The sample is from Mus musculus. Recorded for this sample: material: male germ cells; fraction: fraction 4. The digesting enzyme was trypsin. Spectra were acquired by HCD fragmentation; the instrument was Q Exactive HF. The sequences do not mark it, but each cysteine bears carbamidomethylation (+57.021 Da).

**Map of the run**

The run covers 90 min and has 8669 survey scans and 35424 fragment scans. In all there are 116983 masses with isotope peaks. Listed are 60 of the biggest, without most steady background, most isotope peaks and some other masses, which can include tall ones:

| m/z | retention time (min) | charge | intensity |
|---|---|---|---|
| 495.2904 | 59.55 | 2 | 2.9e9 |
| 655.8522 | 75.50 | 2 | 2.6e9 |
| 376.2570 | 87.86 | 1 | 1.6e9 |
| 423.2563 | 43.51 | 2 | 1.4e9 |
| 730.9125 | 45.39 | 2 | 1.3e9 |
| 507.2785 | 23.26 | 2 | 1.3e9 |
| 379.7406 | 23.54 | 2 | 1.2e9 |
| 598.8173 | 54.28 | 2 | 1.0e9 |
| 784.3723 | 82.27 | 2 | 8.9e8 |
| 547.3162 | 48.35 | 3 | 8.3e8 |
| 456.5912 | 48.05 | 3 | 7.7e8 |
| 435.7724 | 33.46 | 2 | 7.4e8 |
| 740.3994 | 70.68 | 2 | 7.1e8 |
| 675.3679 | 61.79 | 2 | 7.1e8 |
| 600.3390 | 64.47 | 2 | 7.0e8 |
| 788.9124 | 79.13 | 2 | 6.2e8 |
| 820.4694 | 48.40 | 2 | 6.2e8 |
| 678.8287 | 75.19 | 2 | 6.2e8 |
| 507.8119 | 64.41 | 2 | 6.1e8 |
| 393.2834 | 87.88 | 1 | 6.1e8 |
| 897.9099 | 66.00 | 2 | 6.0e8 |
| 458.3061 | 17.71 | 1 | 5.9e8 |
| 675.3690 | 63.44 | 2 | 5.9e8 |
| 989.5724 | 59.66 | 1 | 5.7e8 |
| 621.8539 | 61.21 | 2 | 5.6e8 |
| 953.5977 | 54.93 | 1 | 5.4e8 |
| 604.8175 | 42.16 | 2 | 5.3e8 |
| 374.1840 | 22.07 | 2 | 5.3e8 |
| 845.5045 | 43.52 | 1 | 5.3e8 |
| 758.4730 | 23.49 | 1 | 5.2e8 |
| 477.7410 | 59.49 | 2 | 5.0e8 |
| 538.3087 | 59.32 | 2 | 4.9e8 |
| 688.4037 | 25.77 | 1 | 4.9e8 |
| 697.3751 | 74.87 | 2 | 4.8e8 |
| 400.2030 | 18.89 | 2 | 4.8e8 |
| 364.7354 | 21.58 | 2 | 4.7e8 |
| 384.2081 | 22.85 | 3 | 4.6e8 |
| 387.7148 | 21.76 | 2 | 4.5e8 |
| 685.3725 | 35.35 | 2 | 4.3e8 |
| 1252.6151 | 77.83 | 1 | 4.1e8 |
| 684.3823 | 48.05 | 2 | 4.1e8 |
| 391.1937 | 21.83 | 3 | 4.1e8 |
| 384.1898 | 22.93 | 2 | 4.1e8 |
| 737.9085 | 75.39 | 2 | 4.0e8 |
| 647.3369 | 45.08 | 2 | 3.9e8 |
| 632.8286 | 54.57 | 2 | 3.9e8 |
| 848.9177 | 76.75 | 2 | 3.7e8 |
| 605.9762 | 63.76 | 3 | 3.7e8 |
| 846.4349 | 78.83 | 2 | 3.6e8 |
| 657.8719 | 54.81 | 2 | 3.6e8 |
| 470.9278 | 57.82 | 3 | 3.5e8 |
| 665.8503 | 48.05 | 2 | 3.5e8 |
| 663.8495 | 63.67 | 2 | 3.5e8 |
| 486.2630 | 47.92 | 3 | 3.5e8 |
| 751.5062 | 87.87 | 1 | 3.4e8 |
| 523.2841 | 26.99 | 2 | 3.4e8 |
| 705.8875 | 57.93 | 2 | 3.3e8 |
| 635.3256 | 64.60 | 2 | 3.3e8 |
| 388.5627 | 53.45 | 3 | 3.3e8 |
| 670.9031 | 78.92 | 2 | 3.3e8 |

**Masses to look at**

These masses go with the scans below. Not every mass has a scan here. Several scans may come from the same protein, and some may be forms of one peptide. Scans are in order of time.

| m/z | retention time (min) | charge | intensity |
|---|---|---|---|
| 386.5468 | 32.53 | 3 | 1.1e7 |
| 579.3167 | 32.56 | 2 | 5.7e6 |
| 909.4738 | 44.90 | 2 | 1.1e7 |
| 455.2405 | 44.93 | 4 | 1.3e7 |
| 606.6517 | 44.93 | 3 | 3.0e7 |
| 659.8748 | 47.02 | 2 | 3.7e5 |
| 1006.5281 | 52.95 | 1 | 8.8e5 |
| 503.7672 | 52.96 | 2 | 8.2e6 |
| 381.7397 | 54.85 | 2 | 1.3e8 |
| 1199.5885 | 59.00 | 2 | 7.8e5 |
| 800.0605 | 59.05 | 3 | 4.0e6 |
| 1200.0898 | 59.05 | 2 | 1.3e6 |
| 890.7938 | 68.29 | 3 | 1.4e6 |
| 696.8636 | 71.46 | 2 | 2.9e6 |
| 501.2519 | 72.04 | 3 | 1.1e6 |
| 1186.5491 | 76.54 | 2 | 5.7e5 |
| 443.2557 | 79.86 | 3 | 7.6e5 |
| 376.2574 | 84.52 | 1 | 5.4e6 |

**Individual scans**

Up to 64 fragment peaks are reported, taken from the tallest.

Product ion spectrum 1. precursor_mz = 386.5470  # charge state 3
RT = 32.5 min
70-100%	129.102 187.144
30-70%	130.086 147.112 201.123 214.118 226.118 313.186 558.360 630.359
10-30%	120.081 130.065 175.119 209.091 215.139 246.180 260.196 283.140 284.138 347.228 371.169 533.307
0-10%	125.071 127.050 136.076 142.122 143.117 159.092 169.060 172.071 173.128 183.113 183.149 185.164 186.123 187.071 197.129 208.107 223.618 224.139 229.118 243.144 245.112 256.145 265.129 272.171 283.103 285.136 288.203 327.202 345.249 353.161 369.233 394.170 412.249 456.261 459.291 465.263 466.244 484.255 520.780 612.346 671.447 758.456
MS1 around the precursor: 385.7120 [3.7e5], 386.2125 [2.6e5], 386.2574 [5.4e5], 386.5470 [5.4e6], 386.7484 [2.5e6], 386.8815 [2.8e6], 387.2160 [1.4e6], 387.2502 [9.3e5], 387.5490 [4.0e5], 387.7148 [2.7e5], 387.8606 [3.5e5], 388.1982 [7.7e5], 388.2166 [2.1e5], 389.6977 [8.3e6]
Best candidate: VEGNKPWSLK [high, 99%]
Assignments:
- 129.102: y1-18
- 130.086: y1-17
- 147.112: y1
- 159.092: immonium W
- 201.123: a2
- 229.118: b2
- 260.196: y2
- 347.228: y3
- 353.161: internal-PWS-18
- 371.169: internal-PWS
- 456.261: y8-18(2+)
- 465.263: y8(2+)
- 484.255: internal-PWSL
- 520.780: y9-18(2+)
- 533.307: y4
- 612.346: y5-18
- 630.359: y5
- 758.456: y6

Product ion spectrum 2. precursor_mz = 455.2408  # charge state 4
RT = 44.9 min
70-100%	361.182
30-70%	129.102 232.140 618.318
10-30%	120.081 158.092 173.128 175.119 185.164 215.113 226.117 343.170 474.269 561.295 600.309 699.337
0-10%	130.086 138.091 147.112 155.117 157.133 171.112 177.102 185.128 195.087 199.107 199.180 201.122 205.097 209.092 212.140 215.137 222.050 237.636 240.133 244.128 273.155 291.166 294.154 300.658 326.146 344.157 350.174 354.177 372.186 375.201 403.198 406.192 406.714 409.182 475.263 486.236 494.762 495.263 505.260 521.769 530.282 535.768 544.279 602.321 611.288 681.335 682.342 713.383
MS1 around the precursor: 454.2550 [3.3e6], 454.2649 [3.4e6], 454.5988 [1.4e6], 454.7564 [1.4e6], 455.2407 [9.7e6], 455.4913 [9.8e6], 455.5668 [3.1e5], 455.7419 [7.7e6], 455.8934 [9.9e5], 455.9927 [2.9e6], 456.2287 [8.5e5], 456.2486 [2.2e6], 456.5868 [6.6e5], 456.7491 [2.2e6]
Best candidate: DKQNKPTGFALGSIEGR [high, 99%]
Assignments:
- 120.081: immonium F
- 157.133: internal-AL-28
- 158.092: y1-17
- 171.112: internal-LG
- 173.128: internal-SI-28
- 175.119: y1
- 177.102: internal-GF-28
- 185.128: internal-AL
- 199.107: internal-PT
- 201.122: internal-SI
- 205.097: internal-GF
- 215.113: y2-17
- 226.117: b2-18
- 232.140: y2
- 237.636: y4(2+)
- 244.128: b2
- 300.658: y6-18(2+)
- 343.170: y3-18
- 344.157: y3-17
- 354.177: b3-18
- 361.182: y3
- 372.186: b3
- 403.198: internal-PTGF
- 406.714: b7(2+)
- 474.269: y4
- 475.263: y9(2+)
- 486.236: b4
- 494.762: y10-18(2+)
- 495.263: y10-18(2+) isotope
- 535.768: b10-17(2+)
- 544.279: b10(2+)
- 561.295: y5
- 600.309: y6-18
- 618.318: y6
- 713.383: y7-18

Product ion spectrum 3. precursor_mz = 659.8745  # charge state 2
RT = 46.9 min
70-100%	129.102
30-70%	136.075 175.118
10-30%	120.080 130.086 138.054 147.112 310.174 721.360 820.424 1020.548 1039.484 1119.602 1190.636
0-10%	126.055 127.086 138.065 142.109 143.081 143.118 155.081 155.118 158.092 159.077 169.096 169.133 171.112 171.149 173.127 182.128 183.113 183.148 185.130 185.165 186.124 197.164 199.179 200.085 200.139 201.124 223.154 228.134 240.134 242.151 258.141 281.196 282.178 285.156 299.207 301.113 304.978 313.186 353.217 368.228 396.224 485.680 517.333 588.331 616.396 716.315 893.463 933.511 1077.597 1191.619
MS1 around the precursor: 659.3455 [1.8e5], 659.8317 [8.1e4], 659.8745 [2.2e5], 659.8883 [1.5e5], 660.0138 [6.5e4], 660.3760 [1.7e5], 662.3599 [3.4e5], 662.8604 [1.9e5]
Best candidate: KAVSIVGNEVFR [high, 99%]
Assignments:
- 120.080: immonium F
- 158.092: y1-17
- 175.118: y1
- 182.128: b2-18
- 183.113: b2-17
- 200.139: b2
- 281.196: b3-18
- 282.178: b3-17
- 299.207: b3
- 301.113: internal-GNE
- 368.228: b4-18
- 721.360: y6
- 820.424: y7
- 933.511: y8
- 1020.548: y9
- 1119.602: y10

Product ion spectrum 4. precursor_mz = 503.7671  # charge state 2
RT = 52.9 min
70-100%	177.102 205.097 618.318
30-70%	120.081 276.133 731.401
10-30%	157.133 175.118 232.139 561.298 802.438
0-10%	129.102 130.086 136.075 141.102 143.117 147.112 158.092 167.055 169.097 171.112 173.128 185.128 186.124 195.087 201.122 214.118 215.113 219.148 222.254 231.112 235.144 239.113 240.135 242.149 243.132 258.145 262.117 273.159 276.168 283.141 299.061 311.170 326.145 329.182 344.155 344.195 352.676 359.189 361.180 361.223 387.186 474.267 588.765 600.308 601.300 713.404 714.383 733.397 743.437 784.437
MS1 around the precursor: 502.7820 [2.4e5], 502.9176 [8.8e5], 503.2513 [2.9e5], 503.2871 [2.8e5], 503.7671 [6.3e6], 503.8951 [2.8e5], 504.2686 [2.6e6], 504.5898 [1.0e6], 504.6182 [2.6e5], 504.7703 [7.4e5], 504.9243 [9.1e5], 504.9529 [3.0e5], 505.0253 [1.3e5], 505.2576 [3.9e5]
Relative to scan 2, the neutral mass is about 811.41 Da lighter. The peaks in common include that scan's y1, y2, y3, y4, y5 and y6.
Best candidate: GFALGSIEGR [high, 99%]
Assignments:
- 120.081: immonium F
- 143.117: internal-LG-28
- 157.133: internal-AL-28
- 158.092: y1-17
- 171.112: internal-LG
- 173.128: internal-SI-28
- 175.118: y1
- 177.102: a2
- 185.128: internal-AL
- 201.122: internal-SI
- 205.097: b2
- 215.113: y2-17
- 232.139: y2
- 240.135: internal-LGS-18
- 242.149: internal-ALG
- 243.132: internal-IE
- 258.145: internal-LGS
- 276.133: b3
- 329.182: internal-ALGS
- 344.155: y3-17
- 361.180: y3
- 387.186: internal-GSIE
- 474.267: y4
- 561.298: y5
- 600.308: y6-18
- 618.318: y6
- 731.401: y7
- 802.438: y8

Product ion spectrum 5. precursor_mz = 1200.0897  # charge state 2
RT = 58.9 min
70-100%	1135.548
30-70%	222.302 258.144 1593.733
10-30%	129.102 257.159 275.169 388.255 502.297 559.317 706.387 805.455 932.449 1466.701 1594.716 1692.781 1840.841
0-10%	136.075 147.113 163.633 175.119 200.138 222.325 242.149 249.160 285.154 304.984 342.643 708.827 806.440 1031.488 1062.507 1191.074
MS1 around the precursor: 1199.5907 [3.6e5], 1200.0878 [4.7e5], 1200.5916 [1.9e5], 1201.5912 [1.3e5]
Best candidate: YLQEQNRPYSAQDVFGNLQK via the M+1 peak [fairly high, 90%]
Assignments:
- 129.102: y1-18
- 136.075: immonium Y
- 147.113: y1
- 242.149: internal-LQ
- 249.160: a2
- 257.159: y2-18
- 258.144: y2-17
- 275.169: y2
- 285.154: internal-GNL
- 388.255: y3
- 502.297: y4
- 559.317: y5
- 706.387: y6
- 805.455: y7
- 932.449: b7
- 1062.507: b18(2+)
- 1191.074: precursor-17(2+)
- 1466.701: y13
- 1593.733: b13
- 1692.781: b14

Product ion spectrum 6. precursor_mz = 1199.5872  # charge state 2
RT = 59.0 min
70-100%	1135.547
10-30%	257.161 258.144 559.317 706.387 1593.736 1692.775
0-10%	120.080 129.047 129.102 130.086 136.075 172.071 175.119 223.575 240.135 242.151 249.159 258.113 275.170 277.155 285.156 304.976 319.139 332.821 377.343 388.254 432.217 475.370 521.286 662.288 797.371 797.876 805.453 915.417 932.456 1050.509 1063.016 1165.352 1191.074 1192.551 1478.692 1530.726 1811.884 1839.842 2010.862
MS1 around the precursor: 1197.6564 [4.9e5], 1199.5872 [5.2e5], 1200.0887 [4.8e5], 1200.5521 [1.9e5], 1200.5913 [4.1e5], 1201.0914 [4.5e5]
Best candidate: YLQEQNRPYSAQDVFGNLQK [fairly high, 90%]
Assignments:
- 120.080: immonium F
- 129.102: y1-18
- 130.086: y1-17
- 136.075: immonium Y
- 172.071: internal-GN
- 242.151: internal-LQ
- 249.159: a2
- 257.161: y2-18
- 258.144: y2-17
- 275.170: y2
- 277.155: b2
- 285.156: internal-GNL
- 319.139: internal-FGN
- 388.254: y3
- 559.317: y5
- 706.387: y6
- 797.371: b13(2+)
- 797.876: b13(2+) isotope
- 805.453: y7
- 915.417: b7-17
- 932.456: b7
- 1191.074: precursor-17(2+)
- 1192.551: b9
- 1478.692: b12
- 1593.736: b13
- 1692.775: b14
- 1839.842: b15

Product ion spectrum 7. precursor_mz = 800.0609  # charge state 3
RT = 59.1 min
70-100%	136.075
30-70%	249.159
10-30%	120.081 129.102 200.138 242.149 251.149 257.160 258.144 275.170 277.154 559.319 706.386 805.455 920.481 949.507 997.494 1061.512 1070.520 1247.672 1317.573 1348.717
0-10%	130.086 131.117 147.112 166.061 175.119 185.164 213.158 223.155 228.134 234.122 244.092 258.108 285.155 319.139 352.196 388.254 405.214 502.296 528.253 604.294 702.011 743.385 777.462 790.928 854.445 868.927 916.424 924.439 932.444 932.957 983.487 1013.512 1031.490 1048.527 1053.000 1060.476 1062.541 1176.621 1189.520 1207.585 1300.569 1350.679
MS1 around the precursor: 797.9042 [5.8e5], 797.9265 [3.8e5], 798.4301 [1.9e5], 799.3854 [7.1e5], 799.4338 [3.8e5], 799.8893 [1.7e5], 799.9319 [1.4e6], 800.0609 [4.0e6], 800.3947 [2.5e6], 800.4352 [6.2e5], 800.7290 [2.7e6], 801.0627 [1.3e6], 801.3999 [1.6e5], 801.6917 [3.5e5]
Same neutral mass as scan 6, in a different charge state and at about the same time. Recurring here: scan 6's b2, b7, y2, y3, y5, y6 and y7.
Best candidate: YLQEQNRPYSAQDVFGNLQK [high, 99%]
Assignments:
- 120.081: immonium F
- 129.102: y1-18
- 130.086: y1-17
- 136.075: immonium Y
- 147.112: y1
- 200.138: internal-NL-28
- 228.134: internal-NL
- 242.149: internal-LQ
- 244.092: internal-QD
- 249.159: a2
- 257.160: y2-18
- 258.108: internal-QE
- 258.144: y2-17
- 275.170: y2
- 277.154: b2
- 285.155: internal-GNL
- 319.139: internal-FGN
- 388.254: y3
- 405.214: b3
- 502.296: y4
- 528.253: internal-EQNR
- 559.319: y5
- 706.386: y6
- 805.455: y7
- 868.927: y15(2+)
- 920.481: y8
- 924.439: y16-17(2+)
- 932.444: b7
- 932.957: y16(2+)
- 997.494: y17(2+)
- 1048.527: y9
- 1053.000: y18-17(2+)
- 1061.512: y18(2+)

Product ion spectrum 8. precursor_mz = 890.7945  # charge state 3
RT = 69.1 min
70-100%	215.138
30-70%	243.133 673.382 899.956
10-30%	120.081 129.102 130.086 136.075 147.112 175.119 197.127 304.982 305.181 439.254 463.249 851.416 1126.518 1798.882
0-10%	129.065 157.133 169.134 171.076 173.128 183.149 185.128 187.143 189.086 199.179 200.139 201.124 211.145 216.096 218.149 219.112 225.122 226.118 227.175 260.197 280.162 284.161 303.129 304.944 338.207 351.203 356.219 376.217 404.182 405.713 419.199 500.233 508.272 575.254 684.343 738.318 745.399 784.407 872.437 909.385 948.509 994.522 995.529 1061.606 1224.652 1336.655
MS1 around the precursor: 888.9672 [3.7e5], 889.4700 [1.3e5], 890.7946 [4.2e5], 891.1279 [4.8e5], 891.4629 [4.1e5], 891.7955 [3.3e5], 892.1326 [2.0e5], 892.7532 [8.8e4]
Best candidate: EILTSTNIPPDHQYIFQPISASAK [high, 99%]
Assignments:
- 120.081: immonium F
- 129.102: y1-18
- 130.086: y1-17
- 136.075: immonium Y
- 147.112: y1
- 171.076: internal-TS-18
- 183.149: internal-IP-28
- 189.086: internal-TS
- 199.179: internal-IL-28
- 200.139: y2-18
- 201.124: y2-17
- 211.145: internal-IP
- 215.138: a2
- 216.096: internal-TN
- 218.149: y2
- 225.122: b2-18
- 226.118: internal-QP
- 227.175: internal-IL
- 243.133: b2
- 303.129: internal-STN
- 305.181: y3
- 338.207: b3-18
- 356.219: b3
- 376.217: y4
- 439.254: b4-18
- 463.249: y5
- 575.254: internal-PPDHQ
- 673.382: y7
- 738.318: internal-PPDHQY
- 899.956: y16(2+)
- 948.509: y9
- 1061.606: y10
- 1224.652: y11

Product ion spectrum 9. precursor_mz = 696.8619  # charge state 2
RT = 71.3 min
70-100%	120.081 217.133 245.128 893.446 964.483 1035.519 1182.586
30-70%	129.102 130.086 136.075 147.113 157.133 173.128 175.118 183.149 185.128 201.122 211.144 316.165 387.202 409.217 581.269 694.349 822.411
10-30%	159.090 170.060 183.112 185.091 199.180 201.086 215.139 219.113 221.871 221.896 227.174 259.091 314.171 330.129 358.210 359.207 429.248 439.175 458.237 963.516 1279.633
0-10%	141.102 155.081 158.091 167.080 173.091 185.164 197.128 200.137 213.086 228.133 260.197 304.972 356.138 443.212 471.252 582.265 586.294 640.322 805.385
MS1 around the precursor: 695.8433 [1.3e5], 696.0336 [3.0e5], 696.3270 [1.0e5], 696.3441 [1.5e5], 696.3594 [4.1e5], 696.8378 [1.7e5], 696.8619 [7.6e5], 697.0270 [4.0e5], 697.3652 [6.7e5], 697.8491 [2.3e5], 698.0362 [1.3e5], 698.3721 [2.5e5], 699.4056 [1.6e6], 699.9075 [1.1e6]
Best candidate: LPFAAAQIGN(deam)SFR [high, 98%]
Assignments:
- 120.081: immonium F
- 158.091: y1-17
- 175.118: y1
- 183.149: a2
- 211.144: b2
- 217.133: internal-PF-28
- 219.113: internal-FA
- 245.128: internal-PF
- 316.165: internal-PFA
- 358.210: b3
- 387.202: internal-PFAA
- 409.217: y3
- 429.248: b4
- 458.237: internal-PFAAA
- 581.269: y5
- 586.294: internal-PFAAAQ
- 640.322: y12(2+)
- 694.349: y6
- 805.385: y7-17
- 822.411: y7
- 893.446: y8
- 964.483: y9
- 1035.519: y10
- 1182.586: y11
- 1279.633: y12

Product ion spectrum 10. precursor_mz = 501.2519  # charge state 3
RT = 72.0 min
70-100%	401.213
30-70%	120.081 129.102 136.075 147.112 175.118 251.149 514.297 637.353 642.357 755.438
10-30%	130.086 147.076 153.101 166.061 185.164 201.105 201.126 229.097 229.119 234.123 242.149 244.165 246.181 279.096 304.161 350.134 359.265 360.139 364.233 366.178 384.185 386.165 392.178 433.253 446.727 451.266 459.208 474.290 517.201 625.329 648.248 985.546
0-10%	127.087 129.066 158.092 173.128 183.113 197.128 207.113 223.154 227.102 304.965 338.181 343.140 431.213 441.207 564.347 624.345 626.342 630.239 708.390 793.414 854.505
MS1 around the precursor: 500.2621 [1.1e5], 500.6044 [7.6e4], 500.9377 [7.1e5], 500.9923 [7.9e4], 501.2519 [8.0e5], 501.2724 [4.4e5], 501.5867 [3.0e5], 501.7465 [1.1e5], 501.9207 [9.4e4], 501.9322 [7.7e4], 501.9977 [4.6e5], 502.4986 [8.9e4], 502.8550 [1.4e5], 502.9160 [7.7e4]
Best candidate: SSNPMMVLQLPER [high, 99%]
Assignments:
- 147.076: a2
- 158.092: y1-17
- 175.118: y1
- 304.161: y2
- 343.140: internal-NPM
- 360.139: internal-PMM
- 384.185: y3-17
- 386.165: b4
- 401.213: y3
- 459.208: internal-PMMV
- 514.297: y4
- 517.201: b5
- 624.345: y5-18
- 625.329: y5-17
- 630.239: b6-18
- 642.357: y5
- 648.248: b6
- 755.438: y6
- 854.505: y7
- 985.546: y8
Probable second peptide in the scan: LHLSLNDAYDLVK [z=3] - y1 147.112, y2 246.181, b2 251.149, y3 359.265, b3 364.233, b4 451.266, y4 474.290, b5 564.347, y5 637.353, y6 708.390, b7 793.414

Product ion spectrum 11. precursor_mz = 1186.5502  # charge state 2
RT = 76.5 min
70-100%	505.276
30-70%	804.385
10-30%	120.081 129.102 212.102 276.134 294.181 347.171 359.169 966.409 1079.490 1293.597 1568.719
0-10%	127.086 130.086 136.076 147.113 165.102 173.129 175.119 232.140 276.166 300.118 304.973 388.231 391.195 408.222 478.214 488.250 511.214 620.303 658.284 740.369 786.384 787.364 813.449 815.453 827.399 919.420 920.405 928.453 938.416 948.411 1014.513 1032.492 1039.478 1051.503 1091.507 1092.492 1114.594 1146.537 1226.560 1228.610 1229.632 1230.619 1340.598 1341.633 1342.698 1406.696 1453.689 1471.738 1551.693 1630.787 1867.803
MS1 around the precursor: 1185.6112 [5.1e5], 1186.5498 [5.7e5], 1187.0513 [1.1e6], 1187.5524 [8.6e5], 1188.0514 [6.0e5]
Best candidate: FQAMYTSHLFNLDPSDPNFK [high, 99%]
Assignments:
- 120.081: immonium F
- 129.102: y1-18
- 130.086: y1-17
- 136.076: immonium Y
- 147.113: y1
- 212.102: internal-PN
- 276.134: b2
- 294.181: y2
- 300.118: internal-DPS
- 347.171: b3
- 359.169: internal-PNF
- 391.195: y3-17
- 408.222: y3
- 478.214: b4
- 488.250: y4-17
- 505.276: y4
- 511.214: internal-PSDPN
- 620.303: y5
- 658.284: internal-PSDPNF
- 786.384: y7-18
- 787.364: y7-17
- 804.385: y7
- 919.420: y8
- 938.416: a8
- 948.411: b8-18
- 966.409: b8
- 1032.492: y9
- 1051.503: a9
- 1079.490: b9
- 1146.537: y10
- 1226.560: b10
- 1293.597: y11
- 1340.598: b11
- 1406.696: y12
- 1453.689: b12
- 1551.693: b13-17
- 1568.719: b13
- 1630.787: y14
- 1867.803: b16

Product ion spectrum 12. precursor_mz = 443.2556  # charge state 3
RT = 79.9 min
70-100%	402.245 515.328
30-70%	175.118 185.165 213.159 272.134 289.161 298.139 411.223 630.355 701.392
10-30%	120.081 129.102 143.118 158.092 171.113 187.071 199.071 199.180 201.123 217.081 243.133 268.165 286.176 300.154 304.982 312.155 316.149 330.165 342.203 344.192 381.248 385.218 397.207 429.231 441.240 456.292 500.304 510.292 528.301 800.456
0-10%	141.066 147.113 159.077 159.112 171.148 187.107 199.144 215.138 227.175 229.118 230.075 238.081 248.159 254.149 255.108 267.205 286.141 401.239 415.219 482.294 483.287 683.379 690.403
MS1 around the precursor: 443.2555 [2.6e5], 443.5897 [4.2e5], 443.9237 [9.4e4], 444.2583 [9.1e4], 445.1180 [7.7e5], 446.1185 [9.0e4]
Best candidate: VLESVVADLLNR [high, 99%]
Assignments:
- 143.118: internal-VA-28
- 158.092: y1-17
- 159.077: internal-AD-28
- 159.112: internal-SV-28
- 171.113: internal-VA
- 171.148: internal-VV-28
- 175.118: y1
- 185.165: a2
- 187.071: internal-AD
- 187.107: internal-SV
- 199.071: internal-ES-18
- 199.144: internal-VV
- 199.180: internal-LL-28
- 201.123: internal-DL-28
- 213.159: b2
- 215.138: internal-LE-28
- 217.081: internal-ES
- 227.175: internal-LL
- 229.118: internal-DL
- 243.133: internal-LE
- 268.165: internal-SVV-18
- 272.134: y2-17
- 286.141: internal-VAD
- 286.176: internal-SVV
- 289.161: y2
- 298.139: internal-ESV-18
- 300.154: internal-ADL
- 312.155: internal-LES-18
- 316.149: internal-ESV
- 330.165: internal-LES
- 342.203: b3
- 385.218: y3-17
- 401.239: a4
- 402.245: y3
- 411.223: b4-18
- 415.219: internal-ESVV
- 429.231: b4
- 500.304: a5
- 510.292: b5-18
- 515.328: y4
- 528.301: b5
- 630.355: y5
- 683.379: y6-18
- 701.392: y6
- 800.456: y7

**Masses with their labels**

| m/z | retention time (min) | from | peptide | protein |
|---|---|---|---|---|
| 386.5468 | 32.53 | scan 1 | VEGNKPWSLK | Vps13c |
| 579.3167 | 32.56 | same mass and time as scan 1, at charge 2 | VEGNKPWSLK | Vps13c |
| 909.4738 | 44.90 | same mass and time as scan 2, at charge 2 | DKQNKPTGFALGSIEGR | Rae1 |
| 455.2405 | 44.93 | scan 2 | DKQNKPTGFALGSIEGR | Rae1 |
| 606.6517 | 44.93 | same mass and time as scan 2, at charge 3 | DKQNKPTGFALGSIEGR | Rae1 |
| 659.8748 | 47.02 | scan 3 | KAVSIVGNEVFR | Vps13c |
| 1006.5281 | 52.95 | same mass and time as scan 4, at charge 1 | GFALGSIEGR | Rae1 |
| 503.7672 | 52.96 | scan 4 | GFALGSIEGR | Rae1 |
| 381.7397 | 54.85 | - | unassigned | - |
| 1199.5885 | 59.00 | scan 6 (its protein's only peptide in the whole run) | YLQEQNRPYSAQDVFGNLQK | Psmc3ip (rests on one peptide) |
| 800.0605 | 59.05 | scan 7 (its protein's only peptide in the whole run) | YLQEQNRPYSAQDVFGNLQK | Psmc3ip (rests on one peptide) |
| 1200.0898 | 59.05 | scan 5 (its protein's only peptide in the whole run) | YLQEQNRPYSAQDVFGNLQK via the M+1 peak | Psmc3ip (rests on one peptide) |
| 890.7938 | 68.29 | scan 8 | EILTSTNIPPDHQYIFQPISASAK | Vps13c |
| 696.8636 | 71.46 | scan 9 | LPFAAAQIGN(deam)SFR | Gars1 |
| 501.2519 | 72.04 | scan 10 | SSNPMMVLQLPER | Rae1 |
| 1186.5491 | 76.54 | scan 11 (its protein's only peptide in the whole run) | FQAMYTSHLFNLDPSDPNFK | Esf1 (rests on one peptide) |
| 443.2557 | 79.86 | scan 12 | VLESVVADLLNR | Vps13c |
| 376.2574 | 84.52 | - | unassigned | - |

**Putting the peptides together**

- Scans 1, 3, 8 and 12: 4 peptides of Intermembrane lipid transfer protein VPS13C (Vps13c, Q8BX70). These scans cover residues 2-13, 281-304, 1143-1154 and 2338-2347 of its 3748 residues.
- Scans 2, 4 and 10: 3 peptides of mRNA export factor (Rae1, Q8C570). These scans cover residues 160-172 and 223-239 of its 368 residues.